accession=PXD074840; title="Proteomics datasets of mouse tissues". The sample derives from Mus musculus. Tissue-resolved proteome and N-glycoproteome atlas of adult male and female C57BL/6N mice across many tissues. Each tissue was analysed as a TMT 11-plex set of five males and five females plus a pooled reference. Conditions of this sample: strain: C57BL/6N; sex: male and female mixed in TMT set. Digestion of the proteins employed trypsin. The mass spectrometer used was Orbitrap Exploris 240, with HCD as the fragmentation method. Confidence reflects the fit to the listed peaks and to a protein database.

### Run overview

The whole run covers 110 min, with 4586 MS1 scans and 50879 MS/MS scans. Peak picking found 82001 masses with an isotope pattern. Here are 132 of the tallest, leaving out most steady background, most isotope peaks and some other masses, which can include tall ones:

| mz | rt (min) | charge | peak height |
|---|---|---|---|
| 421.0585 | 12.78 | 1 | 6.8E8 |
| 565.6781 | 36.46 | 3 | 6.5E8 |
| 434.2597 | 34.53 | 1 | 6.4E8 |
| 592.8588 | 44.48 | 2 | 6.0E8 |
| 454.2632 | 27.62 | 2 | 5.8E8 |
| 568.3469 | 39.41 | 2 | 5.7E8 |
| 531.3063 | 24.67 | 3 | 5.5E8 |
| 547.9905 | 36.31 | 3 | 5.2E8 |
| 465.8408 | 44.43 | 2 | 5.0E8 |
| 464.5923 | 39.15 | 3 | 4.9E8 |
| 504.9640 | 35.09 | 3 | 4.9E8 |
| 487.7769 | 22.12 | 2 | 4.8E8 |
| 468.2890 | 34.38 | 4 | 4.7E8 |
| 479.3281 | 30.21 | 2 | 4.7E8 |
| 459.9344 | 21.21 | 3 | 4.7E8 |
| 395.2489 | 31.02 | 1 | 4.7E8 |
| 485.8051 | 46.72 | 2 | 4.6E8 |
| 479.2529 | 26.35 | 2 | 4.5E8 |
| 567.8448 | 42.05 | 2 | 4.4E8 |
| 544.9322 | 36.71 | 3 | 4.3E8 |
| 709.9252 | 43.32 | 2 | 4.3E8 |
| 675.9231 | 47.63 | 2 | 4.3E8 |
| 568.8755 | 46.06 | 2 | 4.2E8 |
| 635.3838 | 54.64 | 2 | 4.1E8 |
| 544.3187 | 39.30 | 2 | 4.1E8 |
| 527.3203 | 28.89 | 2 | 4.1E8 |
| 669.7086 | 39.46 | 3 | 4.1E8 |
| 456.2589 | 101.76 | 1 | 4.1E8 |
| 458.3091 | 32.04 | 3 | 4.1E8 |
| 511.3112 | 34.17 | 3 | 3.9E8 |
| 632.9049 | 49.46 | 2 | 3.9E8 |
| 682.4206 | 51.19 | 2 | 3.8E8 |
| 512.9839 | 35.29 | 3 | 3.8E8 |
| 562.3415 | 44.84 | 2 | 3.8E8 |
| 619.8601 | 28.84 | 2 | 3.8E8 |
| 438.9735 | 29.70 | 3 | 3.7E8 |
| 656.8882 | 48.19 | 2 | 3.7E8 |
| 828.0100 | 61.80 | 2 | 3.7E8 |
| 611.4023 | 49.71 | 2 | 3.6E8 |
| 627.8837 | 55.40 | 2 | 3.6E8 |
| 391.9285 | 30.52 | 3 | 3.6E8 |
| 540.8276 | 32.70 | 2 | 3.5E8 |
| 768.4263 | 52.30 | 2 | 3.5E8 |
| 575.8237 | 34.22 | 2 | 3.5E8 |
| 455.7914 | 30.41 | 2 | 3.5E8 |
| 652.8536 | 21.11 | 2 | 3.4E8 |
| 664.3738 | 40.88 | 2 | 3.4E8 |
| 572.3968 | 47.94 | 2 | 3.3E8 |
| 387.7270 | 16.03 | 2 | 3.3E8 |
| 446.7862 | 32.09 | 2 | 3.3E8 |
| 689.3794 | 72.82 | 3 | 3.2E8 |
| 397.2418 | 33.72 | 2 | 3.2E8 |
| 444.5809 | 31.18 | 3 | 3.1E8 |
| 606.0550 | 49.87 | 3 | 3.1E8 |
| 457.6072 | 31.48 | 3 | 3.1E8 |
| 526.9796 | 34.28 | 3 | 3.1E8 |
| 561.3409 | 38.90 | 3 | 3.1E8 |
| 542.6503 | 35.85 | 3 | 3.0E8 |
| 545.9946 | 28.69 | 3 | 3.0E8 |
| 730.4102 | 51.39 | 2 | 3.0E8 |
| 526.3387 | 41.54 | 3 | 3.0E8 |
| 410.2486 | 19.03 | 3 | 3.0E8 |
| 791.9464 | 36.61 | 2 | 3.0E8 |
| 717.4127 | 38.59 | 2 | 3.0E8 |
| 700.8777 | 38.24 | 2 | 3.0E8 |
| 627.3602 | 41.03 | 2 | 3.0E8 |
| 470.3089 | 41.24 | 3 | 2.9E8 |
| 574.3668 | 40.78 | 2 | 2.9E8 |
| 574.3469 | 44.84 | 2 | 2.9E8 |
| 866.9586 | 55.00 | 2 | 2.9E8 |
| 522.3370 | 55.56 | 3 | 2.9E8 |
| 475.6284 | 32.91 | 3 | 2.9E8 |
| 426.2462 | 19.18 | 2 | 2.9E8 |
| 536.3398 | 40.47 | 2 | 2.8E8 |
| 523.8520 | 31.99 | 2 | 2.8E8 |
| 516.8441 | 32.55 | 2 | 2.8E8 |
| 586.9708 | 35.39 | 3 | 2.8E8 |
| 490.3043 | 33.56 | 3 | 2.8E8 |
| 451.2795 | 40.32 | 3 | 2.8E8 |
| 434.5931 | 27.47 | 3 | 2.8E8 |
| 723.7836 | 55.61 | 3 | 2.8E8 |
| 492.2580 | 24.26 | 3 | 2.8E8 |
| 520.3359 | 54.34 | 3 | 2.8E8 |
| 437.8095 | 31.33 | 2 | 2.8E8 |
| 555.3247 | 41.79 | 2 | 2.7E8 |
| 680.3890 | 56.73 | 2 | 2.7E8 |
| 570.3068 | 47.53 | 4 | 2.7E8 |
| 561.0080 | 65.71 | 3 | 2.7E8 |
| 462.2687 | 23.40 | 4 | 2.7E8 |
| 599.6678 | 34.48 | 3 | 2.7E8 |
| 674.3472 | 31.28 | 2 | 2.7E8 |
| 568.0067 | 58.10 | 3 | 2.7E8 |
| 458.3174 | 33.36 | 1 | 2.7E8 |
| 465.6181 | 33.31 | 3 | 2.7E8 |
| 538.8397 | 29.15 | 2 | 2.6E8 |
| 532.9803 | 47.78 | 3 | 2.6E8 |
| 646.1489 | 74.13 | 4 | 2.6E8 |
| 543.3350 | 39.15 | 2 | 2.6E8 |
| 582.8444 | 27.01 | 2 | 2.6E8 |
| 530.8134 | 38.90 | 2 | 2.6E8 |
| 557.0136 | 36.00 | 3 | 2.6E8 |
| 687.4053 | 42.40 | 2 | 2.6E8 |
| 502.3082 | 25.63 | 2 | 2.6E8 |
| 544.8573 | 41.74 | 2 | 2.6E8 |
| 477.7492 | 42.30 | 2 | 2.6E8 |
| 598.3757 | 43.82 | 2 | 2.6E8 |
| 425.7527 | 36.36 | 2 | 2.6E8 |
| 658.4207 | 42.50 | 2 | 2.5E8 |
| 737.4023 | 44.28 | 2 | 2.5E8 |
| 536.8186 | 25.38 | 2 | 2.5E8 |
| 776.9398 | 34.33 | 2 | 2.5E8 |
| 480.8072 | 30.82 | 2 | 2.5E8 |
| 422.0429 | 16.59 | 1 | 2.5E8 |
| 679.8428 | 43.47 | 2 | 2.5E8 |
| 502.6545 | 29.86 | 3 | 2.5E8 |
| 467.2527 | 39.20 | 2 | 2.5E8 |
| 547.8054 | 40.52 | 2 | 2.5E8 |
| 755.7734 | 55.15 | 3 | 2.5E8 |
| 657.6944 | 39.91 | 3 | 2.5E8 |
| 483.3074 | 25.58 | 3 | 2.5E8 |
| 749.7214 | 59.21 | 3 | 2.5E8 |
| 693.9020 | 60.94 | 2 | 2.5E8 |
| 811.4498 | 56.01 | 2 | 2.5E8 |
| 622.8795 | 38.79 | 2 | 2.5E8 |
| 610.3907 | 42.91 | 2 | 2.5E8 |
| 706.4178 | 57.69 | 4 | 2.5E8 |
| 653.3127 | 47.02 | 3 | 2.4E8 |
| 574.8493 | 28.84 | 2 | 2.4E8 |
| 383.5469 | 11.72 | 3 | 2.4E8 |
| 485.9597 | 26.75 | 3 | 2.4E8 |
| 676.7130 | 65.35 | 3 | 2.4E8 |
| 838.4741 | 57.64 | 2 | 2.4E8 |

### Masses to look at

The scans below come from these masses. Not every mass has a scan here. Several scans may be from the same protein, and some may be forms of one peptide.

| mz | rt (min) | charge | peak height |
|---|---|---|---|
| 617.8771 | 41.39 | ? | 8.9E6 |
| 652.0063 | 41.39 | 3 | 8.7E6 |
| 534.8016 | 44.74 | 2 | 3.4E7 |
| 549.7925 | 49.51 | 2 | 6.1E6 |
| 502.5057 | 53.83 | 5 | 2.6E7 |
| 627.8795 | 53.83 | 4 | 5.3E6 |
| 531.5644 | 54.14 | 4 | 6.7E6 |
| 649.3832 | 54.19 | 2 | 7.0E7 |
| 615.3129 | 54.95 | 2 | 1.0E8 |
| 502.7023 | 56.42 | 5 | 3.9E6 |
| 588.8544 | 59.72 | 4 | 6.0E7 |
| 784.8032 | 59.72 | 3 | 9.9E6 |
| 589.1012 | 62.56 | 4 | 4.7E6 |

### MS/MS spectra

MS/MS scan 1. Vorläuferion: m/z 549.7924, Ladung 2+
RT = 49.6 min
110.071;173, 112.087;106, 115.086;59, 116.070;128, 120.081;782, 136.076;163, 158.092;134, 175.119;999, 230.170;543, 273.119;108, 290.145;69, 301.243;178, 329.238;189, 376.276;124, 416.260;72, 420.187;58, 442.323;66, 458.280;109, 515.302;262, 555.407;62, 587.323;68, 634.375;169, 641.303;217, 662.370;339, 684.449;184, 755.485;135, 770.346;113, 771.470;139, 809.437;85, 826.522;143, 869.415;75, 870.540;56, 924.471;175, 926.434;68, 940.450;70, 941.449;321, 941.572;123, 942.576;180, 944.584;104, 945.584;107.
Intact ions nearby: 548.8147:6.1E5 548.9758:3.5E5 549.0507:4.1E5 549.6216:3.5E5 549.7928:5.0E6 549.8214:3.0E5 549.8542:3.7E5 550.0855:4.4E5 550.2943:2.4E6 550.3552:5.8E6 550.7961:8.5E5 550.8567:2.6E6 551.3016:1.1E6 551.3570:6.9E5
Candidates, best first:
  [TMT6plex]-VEGFFDR (99%)
From: Glutamate dehydrogenase 1, mitochondrial (Glud1, P26443)
Assignments:
y1 175.119
imm. F 120.081
tag ion 230.170
b4 662.370
b3 515.302
y5 641.303
b1 329.238
a1 301.243
b6 924.471
a4 634.375
y1-NH3 158.092
y6 770.346
b2 458.280
y2-NH3 273.119
imm. R-NH3 112.087
b5 809.437
y2 290.145
y3-NH3 420.187

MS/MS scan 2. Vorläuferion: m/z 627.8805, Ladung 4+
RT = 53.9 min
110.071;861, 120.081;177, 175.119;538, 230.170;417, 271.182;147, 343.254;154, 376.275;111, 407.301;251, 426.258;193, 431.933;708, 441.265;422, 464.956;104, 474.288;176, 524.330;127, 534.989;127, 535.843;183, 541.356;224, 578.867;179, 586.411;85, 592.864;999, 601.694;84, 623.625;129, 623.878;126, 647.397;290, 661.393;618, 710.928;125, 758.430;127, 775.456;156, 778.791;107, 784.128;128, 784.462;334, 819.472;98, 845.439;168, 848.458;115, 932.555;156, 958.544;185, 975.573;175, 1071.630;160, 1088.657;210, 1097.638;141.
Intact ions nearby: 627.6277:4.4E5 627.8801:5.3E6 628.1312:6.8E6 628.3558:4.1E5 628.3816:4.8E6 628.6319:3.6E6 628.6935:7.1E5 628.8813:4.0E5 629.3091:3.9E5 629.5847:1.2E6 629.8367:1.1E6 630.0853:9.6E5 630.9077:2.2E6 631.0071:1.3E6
Candidates, best first:
  [TMT6plex]-IIK[TMT6plex]PC[Carbamidomethyl]NHVLSLSFPIRR (99%)
From: Glutamate dehydrogenase 1, mitochondrial (Glud1, P26443)
Assignments:
b6++ 592.864
imm. H 110.071
b7++ 661.393
y1 175.119
b7+++ 441.265
tag ion 230.170
b3++ 407.301
y4 541.356
y9 1088.657
y8-NH3 958.544
b5++ 535.843
imm. F 120.081
b8+++ 474.288
y8 975.573
y9-NH3 1071.630
y6 775.456
b1 343.254
y4++ 271.182
prec-NH3++++ 623.625
y4-NH3 524.330
y6-NH3 758.430
prec-NH3++++ isotope 623.878
b8++ 710.928
y14++ 848.458

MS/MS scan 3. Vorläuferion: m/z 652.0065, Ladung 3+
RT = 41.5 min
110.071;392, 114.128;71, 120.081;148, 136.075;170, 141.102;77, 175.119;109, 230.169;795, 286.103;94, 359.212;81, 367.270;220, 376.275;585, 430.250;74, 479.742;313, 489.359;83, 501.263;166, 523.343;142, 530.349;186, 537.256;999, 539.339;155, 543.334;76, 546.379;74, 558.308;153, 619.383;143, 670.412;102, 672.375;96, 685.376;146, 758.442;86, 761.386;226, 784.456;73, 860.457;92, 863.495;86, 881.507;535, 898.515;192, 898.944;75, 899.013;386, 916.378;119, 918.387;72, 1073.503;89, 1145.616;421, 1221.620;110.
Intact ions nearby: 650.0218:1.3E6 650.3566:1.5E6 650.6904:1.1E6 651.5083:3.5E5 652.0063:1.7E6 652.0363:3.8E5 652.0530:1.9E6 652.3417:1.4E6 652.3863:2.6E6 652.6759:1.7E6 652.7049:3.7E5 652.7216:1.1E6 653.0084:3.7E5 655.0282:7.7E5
Candidates, best first:
  [TMT6plex]-AAADREDDPNFFK[TMT6plex] (99%)
From: Glutamate dehydrogenase 1, mitochondrial (Glud1, P26443)
Assignments:
b8++ 537.256
tag ion 230.169
y1 376.275
y5 881.507
b7++ 479.742
b4 558.308
imm. F 120.081
y2 523.343
y3 670.412
b8 1073.503
y4 784.456

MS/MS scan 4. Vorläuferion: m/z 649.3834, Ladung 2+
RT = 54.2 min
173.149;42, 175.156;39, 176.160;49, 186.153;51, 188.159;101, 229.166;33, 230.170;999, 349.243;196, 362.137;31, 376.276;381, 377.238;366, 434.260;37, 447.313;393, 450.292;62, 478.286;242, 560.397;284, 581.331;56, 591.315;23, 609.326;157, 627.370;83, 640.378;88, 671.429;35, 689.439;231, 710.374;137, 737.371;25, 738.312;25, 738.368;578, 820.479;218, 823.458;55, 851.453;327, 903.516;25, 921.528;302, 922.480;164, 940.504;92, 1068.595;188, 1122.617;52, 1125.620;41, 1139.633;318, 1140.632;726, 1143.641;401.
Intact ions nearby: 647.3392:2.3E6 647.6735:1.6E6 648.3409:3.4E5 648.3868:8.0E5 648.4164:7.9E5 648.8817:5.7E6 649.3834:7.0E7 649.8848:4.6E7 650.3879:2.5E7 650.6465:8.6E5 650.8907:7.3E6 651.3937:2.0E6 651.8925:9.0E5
Candidates, best first:
  [TMT6plex]-FTMELAK[TMT6plex] (99%)
From: Glutamate dehydrogenase 1, mitochondrial (Glud1, P26443)
Assignments:
tag ion 230.170
b4 738.368
y2 447.313
y1 376.276
b1 377.238
b5 851.453
y6 921.528
y3 560.397
b2 478.286
y4 689.439
y5 820.479
a1 349.243
b3 609.326
a4 710.374
prec-H2O++ 640.378
a2 450.292
a3 581.331
a5 823.458
y4-H2O 671.429
int. TME 362.137
y6-H2O 903.516
b3-H2O 591.315

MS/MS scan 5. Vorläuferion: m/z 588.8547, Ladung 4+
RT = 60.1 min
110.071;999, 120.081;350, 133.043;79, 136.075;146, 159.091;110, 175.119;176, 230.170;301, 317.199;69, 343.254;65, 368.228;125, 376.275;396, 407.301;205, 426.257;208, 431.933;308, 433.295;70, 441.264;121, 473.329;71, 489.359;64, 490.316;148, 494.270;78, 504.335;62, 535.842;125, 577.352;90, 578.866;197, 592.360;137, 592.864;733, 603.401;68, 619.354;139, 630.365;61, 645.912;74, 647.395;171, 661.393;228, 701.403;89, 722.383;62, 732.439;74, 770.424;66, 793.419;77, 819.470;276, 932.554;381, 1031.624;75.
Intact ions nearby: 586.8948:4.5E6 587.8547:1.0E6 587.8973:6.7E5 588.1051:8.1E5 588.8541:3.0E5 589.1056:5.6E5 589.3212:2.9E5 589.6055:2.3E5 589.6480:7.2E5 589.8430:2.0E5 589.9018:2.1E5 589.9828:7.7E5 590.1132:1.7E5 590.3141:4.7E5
Compared with scan 2, the neutral mass is about 156.10 Da lighter. The peaks in common include that scan's b1, b3++, b5++, b6++, b7++, b7+++ and y1. Moved by the same mass: scan 2's y6 to 619.354 (y5 here), y8 to 819.470 (y7 here), y9 to 932.554 (y8 here).
Candidates, best first:
  [TMT6plex]-IIK[TMT6plex]PC[Carbamidomethyl]NHVLSLSFPIR (99%)
From: Glutamate dehydrogenase 1, mitochondrial (Glud1, P26443)
Assignments:
imm. H 110.071
b6++ 592.864
y8 932.554
imm. F 120.081
tag ion 230.170
y7 819.470
b7++ 661.393
b3++ 407.301
y1 175.119
y5 619.354
y3-NH3 368.228
b5++ 535.842
b7+++ 441.264
imm. C(cam) 133.043
y9 1031.624
y6 732.439
b1 343.254

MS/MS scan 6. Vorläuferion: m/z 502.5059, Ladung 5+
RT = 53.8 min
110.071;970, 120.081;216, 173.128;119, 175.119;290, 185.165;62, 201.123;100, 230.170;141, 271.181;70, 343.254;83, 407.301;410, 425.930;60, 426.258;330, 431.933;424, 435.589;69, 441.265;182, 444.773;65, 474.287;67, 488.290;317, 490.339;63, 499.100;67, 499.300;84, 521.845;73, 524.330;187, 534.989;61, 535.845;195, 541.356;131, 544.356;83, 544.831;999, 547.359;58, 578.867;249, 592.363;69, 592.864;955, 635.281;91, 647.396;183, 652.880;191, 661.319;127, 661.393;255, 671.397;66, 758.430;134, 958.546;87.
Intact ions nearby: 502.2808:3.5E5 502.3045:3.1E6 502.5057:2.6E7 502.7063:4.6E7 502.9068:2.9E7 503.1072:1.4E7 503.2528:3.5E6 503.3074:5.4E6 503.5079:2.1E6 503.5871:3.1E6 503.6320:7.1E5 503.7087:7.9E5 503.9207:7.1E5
Same neutral mass as scan 2, at another charge and at about the same time. The peaks in common include scan 2's b5++, b6++, b7++, b7+++, b8+++, y1, y4 and y4++.
Candidates, best first:
  [TMT6plex]-IIK[TMT6plex]PC[Carbamidomethyl]NHVLSLSFPIRR (99%)
From: Glutamate dehydrogenase 1, mitochondrial (Glud1, P26443)
Assignments:
y9++ 544.831
imm. H 110.071
b6++ 592.864
b3++ 407.301
y8++ 488.290
y1 175.119
b7++ 661.393
imm. F 120.081
b5++ 535.845
b7-NH3++ 652.880
y4-NH3 524.330
b7+++ 441.265
tag ion 230.170
y6-NH3 758.430
y4 541.356
int. LS-CO 173.128
int. LS 201.123
y8-NH3 958.546
prec-NH3^5 isotope 499.300
b1 343.254
y4++ 271.181
b8+++ 474.287
prec-NH3^5 499.100
y5-NH3 671.397
y7++ 444.773

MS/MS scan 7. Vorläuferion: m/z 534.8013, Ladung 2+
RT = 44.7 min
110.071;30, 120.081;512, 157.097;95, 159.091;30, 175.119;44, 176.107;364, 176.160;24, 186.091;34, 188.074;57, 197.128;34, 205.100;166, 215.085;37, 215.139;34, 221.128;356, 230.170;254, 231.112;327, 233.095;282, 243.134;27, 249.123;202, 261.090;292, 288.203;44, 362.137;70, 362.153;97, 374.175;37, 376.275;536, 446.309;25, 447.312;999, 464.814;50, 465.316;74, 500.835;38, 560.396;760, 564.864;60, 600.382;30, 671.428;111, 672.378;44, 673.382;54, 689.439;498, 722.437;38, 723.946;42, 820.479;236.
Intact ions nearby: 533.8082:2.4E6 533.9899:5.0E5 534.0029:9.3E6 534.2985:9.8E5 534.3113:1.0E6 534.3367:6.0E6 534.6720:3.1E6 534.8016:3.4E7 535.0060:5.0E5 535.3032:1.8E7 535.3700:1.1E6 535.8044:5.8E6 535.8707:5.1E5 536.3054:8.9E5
Compared with scan 4, this peptide measures about 229.16 Da lighter. Shared peaks include that scan's y1, y2, y3, y4 and y5. Shifted by that mass: scan 4's b2 to 249.123.
Candidates, best first:
  FTMELAK[TMT6plex] (99%)
From: Glutamate dehydrogenase 1, mitochondrial (Glud1, P26443)
Assignments:
y2 447.312
y3 560.396
y1 376.275
imm. F 120.081
y4 689.439
a2 221.128
b2-H2O 231.112
int. ME 261.090
int. TM 233.095
tag ion 230.170
y5 820.479
b2 249.123
int. TM-CO 205.100
y4-H2O 671.428
b3-H2O 362.153
int. TME 362.137
int. MEL 374.175
int. TM-H2O 215.085
int. EL-CO 215.139
int. EL 243.134

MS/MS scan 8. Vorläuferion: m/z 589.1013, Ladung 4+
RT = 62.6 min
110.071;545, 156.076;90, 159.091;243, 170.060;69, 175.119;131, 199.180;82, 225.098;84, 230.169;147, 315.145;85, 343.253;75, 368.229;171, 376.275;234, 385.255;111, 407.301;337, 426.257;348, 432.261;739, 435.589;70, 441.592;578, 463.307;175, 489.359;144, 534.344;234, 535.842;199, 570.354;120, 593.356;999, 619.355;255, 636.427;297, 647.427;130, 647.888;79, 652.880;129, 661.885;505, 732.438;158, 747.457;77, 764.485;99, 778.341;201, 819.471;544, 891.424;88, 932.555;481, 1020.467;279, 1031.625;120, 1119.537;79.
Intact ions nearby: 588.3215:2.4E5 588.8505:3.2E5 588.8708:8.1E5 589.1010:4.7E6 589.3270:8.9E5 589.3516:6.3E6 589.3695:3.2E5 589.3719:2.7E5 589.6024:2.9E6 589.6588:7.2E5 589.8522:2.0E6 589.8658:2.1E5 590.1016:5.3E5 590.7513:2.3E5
Relative to scan 5, the neutral mass is about 0.99 Da heavier. The peaks in common include scan 5's b3++, b5++, y1, y5, y6, y7, y8 and y9. Moved by the same mass, divided by the ion's charge: scan 5's b6++ to 593.356, b7++ to 661.885, b7+++ to 441.592.
Candidates, best first:
  [TMT6plex]-IIK[TMT6plex]PC[Carbamidomethyl]N[Deamidated]HVLSLSFPIR (98%)
From: Glutamate dehydrogenase 1, mitochondrial (Glud1, P26443)
Assignments:
b6++ 593.356
b7+++ 441.592
imm. H 110.071
y7 819.471
b7++ 661.885
y8 932.555
b3++ 407.301
y5 619.355
b5++ 535.842
y3-NH3 368.229
y6 732.438
tag ion 230.169
y1 175.119
b7-H2O++ 652.880
y9 1031.625
y3 385.255
b1 343.253

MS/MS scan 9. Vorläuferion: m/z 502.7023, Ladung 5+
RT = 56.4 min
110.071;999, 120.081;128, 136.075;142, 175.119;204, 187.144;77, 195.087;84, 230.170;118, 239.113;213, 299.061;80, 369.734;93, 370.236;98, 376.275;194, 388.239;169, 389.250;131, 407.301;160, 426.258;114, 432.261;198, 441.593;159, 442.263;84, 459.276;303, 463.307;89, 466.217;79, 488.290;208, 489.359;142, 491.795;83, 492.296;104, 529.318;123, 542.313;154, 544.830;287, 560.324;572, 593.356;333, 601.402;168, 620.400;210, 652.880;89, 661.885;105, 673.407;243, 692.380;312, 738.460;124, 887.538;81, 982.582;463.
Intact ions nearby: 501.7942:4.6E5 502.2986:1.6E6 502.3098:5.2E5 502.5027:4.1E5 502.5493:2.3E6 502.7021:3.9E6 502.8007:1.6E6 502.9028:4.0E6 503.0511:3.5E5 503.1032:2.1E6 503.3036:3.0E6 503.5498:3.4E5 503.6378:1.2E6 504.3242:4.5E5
Against scan 6, the neutral mass is about 0.98 Da heavier. Shared peaks include scan 6's b3++, y1, y8++ and y9++. Shifted by that mass, divided by the ion's charge: scan 6's b6++ to 593.356, b7++ to 661.885, b7+++ to 441.593.
Candidates, best first:
  [TMT6plex]-IIK[TMT6plex]PC[Carbamidomethyl]N[Deamidated]HVLSLSFPIRR (75%)
  other (25%)
From: Glutamate dehydrogenase 1, mitochondrial (Glud1, P26443), if the peptide is right
Assignments:
imm. H 110.071
b6++ 593.356
y9++ 544.830
y8++ 488.290
y1 175.119
b3++ 407.301
b7+++ 441.593
imm. F 120.081
tag ion 230.170
b7++ 661.885
b7-H2O++ 652.880
y11+++ 442.263

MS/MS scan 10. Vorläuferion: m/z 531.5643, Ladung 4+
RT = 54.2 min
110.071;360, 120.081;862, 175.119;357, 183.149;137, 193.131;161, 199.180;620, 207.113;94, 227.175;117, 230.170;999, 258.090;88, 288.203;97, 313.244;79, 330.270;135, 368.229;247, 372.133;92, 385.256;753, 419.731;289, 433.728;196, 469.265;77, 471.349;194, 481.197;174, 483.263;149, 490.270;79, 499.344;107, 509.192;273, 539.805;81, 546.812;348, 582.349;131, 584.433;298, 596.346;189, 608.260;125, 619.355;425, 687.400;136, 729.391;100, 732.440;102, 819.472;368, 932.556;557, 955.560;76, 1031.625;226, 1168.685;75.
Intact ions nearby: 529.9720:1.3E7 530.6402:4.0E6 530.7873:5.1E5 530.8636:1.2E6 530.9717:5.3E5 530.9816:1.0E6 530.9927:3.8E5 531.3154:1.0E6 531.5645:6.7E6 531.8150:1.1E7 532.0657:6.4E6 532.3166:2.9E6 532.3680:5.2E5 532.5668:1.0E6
Against scan 5, this peptide measures about 229.16 Da lighter. Recurring here: that scan's y1, y5, y6, y7, y8 and y9. Moved by the same mass, divided by the ion's charge: scan 5's b7++ to 546.812.
Candidates, best first:
  IIK[TMT6plex]PC[Carbamidomethyl]NHVLSLSFPIR (99%)
From: Glutamate dehydrogenase 1, mitochondrial (Glud1, P26443)
Assignments:
tag ion 230.170
imm. F 120.081
y3 385.256
a2 199.180
y8 932.556
y5 619.355
y7 819.472
imm. H 110.071
y1 175.119
b7++ 546.812
b3 584.433
int. PC[Carbamidomethyl]NH 509.192
y3-NH3 368.229
y9 1031.625
int. IK[TMT6plex] 471.349
b8++ 596.346
y3++ 193.131
b10-H2O++ 687.400
int. PC[Carbamidomethyl]NHV 608.260
b2 227.175
y6 732.440
int. K[TMT6plex]PC[Carbamidomethyl]N 729.391
y2 288.203
int. PC[Carbamidomethyl]N 372.133
int. PC[Carbamidomethyl] 258.090
b6 955.560
y10 1168.685

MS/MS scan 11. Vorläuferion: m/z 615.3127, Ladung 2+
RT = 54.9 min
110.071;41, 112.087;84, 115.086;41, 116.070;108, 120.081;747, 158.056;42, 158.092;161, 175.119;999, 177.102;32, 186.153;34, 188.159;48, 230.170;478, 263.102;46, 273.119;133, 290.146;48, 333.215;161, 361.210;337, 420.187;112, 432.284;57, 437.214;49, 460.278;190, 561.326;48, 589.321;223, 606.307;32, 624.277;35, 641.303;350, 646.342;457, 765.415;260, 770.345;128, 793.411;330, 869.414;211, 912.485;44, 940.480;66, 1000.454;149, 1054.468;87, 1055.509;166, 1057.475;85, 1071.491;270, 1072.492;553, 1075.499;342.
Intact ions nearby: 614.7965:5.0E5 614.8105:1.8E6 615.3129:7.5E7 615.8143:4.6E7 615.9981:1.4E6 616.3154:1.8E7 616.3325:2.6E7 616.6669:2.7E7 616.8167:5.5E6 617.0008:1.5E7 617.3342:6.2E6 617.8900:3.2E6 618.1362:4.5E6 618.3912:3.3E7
Relative to scan 1, this peptide measures about 131.04 Da heavier. Recurring here: that scan's y1, y2, y5 and y6. Shifted by that mass: that scan's b1 to 460.278 (b2 here), b2 to 589.321 (b3 here), b3 to 646.342 (b4 here), b4 to 793.411 (b5 here), b5 to 940.480 (b6 here).
Candidates, best first:
  [TMT6plex]-MVEGFFDR (99%)
From: Glutamate dehydrogenase 1, mitochondrial (Glud1, P26443)
Assignments:
y1 175.119
imm. F 120.081
tag ion 230.170
b4 646.342
y5 641.303
b1 361.210
b5 793.411
a5 765.415
b3 589.321
y7 869.414
b2 460.278
b7 1055.509
a1 333.215
y1-NH3 158.092
y2-NH3 273.119
y6 770.345
y3-NH3 420.187
imm. R-NH3 112.087
b6 940.480
a2 432.284
y3 437.214
a3 561.326
y2 290.146
int. FD 263.102
a6 912.485
y5-NH3 624.277
prec-H2O++ 606.307

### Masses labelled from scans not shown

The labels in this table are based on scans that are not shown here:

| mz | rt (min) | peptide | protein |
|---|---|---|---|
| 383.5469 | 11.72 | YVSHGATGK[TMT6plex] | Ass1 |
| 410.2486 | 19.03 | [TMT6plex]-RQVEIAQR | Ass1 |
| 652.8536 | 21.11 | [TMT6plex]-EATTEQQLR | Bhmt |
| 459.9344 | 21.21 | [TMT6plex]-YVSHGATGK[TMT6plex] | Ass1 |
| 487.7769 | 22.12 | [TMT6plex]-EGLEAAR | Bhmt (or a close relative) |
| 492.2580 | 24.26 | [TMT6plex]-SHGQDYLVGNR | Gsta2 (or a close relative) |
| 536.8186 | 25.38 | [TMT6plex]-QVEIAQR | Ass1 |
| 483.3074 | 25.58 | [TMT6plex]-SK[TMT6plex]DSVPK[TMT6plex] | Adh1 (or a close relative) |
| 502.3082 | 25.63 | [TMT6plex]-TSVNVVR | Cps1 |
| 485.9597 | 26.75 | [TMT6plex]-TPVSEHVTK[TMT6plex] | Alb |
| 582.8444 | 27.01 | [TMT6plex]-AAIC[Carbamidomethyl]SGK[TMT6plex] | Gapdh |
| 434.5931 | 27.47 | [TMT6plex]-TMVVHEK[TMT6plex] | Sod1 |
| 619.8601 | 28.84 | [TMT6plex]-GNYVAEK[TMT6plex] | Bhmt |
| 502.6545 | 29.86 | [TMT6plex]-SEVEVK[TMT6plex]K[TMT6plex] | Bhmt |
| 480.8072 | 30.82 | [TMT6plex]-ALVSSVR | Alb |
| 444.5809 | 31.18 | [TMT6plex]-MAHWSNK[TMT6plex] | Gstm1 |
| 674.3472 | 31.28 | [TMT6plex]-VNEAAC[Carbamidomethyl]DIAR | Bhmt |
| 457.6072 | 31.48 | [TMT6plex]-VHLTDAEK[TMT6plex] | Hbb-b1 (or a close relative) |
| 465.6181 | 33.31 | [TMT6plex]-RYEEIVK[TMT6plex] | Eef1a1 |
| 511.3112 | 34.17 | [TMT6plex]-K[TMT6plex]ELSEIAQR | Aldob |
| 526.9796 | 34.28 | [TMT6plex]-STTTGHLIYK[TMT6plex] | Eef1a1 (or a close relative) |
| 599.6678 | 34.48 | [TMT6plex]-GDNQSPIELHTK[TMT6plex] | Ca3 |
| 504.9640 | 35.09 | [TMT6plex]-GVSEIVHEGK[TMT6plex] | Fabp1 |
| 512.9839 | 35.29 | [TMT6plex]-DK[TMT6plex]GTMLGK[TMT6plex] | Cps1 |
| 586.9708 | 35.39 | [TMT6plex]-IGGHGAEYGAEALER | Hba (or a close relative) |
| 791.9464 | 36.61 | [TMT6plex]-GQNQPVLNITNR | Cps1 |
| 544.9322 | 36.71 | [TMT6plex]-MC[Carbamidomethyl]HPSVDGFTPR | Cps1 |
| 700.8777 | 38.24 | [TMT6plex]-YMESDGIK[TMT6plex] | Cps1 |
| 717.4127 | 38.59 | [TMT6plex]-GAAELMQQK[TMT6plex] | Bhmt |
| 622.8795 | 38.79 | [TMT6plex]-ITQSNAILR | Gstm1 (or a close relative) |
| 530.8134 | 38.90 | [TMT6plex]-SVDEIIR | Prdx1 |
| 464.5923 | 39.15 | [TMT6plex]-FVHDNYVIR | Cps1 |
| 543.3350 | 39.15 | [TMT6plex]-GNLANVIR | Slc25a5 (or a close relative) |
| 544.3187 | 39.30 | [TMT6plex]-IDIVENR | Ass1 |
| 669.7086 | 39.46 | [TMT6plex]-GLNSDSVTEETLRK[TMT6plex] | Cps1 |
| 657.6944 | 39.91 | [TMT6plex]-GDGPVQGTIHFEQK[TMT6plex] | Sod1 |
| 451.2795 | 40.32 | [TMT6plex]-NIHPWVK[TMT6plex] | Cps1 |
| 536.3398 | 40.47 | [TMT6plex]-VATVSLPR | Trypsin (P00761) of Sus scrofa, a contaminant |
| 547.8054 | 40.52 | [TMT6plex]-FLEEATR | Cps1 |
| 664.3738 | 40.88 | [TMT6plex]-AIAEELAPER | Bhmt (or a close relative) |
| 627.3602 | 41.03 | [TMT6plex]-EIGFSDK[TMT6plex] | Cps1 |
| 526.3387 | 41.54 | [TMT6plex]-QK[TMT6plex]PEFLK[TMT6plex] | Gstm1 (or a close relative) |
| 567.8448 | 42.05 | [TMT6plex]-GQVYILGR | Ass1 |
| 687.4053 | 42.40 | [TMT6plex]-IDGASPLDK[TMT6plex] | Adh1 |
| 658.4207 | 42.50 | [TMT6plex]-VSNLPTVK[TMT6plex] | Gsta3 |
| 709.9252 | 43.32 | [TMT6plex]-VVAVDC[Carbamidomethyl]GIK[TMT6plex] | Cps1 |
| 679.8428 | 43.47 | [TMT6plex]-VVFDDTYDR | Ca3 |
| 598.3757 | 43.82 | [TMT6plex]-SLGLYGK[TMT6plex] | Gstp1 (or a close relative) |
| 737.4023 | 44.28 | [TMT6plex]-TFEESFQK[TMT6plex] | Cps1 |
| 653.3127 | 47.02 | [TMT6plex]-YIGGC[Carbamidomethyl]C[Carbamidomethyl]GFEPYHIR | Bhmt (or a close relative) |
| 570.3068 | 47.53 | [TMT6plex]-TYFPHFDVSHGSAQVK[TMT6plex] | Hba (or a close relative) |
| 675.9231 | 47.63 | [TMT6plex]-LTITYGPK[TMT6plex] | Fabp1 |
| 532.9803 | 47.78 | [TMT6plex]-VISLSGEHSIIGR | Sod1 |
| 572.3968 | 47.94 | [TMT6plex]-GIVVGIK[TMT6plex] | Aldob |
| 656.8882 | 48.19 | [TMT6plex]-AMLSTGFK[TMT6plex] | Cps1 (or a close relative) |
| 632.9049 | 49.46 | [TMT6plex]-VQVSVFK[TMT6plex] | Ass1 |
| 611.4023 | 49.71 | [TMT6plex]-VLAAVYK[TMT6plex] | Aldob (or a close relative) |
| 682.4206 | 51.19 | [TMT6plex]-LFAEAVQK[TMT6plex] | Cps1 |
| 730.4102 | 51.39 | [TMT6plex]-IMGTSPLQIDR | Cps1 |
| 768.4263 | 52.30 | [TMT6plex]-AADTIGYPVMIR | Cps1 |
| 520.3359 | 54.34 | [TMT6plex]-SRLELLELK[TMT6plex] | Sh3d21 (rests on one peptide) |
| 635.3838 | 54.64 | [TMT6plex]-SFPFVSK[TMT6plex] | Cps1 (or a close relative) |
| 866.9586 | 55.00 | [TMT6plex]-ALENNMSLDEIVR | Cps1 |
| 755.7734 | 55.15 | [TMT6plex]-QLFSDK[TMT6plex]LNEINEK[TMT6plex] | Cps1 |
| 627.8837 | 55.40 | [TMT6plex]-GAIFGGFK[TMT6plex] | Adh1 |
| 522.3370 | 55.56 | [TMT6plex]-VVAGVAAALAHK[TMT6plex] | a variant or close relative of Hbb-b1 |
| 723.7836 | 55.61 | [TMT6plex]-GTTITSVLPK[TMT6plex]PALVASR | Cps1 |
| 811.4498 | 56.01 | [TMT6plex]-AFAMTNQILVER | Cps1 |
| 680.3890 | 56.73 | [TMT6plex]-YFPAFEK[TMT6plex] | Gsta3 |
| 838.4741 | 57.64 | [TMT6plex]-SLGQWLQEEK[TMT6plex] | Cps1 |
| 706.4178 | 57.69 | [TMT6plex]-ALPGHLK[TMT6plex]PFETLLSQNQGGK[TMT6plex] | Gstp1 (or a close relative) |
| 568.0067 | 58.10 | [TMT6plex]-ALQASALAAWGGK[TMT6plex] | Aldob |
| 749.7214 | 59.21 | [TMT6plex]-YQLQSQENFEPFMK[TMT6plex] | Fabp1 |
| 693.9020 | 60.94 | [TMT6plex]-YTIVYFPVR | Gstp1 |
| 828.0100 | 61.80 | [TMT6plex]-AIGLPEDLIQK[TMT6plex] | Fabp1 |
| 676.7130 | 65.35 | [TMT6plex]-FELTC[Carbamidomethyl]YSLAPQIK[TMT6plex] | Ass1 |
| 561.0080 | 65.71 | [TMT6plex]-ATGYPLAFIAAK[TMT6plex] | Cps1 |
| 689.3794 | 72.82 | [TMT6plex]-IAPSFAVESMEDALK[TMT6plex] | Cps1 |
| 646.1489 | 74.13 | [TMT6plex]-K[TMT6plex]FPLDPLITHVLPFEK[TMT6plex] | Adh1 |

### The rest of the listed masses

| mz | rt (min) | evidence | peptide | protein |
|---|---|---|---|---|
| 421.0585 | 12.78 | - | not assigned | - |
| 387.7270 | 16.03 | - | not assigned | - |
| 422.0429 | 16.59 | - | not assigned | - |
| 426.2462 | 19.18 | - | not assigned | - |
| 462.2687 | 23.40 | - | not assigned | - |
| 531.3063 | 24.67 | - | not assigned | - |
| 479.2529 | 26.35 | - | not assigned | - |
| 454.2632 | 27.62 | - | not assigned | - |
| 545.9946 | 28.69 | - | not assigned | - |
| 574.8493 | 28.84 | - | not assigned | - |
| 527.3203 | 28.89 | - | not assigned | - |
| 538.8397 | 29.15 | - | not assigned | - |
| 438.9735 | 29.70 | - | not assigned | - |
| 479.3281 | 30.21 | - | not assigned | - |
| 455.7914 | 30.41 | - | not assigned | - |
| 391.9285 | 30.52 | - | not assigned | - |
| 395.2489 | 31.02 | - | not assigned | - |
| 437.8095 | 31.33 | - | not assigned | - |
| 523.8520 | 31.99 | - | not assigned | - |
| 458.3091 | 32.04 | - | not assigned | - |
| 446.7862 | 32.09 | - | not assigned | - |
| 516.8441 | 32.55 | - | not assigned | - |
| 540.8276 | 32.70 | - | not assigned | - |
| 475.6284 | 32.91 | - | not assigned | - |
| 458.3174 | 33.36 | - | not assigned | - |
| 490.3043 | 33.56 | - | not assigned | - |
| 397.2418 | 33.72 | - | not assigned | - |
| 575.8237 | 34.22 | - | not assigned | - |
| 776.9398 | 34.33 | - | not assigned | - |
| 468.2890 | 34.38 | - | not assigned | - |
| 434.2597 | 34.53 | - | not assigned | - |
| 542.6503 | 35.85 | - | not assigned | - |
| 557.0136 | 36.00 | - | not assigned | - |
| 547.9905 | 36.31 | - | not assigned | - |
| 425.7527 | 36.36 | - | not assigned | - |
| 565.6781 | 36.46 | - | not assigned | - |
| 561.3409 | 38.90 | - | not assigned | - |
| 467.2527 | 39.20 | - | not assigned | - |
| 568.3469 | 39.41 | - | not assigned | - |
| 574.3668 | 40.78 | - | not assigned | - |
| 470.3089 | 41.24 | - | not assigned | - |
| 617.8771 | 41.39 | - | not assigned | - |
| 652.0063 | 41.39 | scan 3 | [TMT6plex]-AAADREDDPNFFK[TMT6plex] | Glud1 |
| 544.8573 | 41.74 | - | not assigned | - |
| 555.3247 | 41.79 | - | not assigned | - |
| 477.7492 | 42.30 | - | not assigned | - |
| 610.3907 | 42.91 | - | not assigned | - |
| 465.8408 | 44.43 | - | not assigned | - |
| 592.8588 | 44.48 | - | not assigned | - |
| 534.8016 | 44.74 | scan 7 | FTMELAK[TMT6plex] | Glud1 |
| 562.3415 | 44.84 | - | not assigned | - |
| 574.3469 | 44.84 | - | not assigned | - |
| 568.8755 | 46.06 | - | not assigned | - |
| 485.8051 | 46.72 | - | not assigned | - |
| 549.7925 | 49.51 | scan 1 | [TMT6plex]-VEGFFDR | Glud1 |
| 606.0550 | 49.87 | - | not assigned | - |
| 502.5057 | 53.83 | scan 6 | [TMT6plex]-IIK[TMT6plex]PC[Carbamidomethyl]NHVLSLSFPIRR | Glud1 |
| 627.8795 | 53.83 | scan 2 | [TMT6plex]-IIK[TMT6plex]PC[Carbamidomethyl]NHVLSLSFPIRR | Glud1 |
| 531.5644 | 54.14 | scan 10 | IIK[TMT6plex]PC[Carbamidomethyl]NHVLSLSFPIR | Glud1 |
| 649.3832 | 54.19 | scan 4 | [TMT6plex]-FTMELAK[TMT6plex] | Glud1 |
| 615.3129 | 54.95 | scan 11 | [TMT6plex]-MVEGFFDR | Glud1 |
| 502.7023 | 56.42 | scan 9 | [TMT6plex]-IIK[TMT6plex]PC[Carbamidomethyl]N[Deamidated]HVLSLSFPIRR (uncertain) | Glud1, if the peptide is right |
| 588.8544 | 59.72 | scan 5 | [TMT6plex]-IIK[TMT6plex]PC[Carbamidomethyl]NHVLSLSFPIR | Glud1 |
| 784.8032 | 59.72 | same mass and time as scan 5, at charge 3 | [TMT6plex]-IIK[TMT6plex]PC[Carbamidomethyl]NHVLSLSFPIR | Glud1 |
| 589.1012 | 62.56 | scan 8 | [TMT6plex]-IIK[TMT6plex]PC[Carbamidomethyl]N[Deamidated]HVLSLSFPIR | Glud1 |
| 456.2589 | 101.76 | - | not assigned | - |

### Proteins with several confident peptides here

- Scans 1, 2, 3, 4, 5, 6, 7, 8, 10 and 11: 6 peptides of Glutamate dehydrogenase 1, mitochondrial (Glud1, P26443). These scans cover residues 56-76, 108-124 and 205-211 of its 558 residues. Scan 9 may belong here too.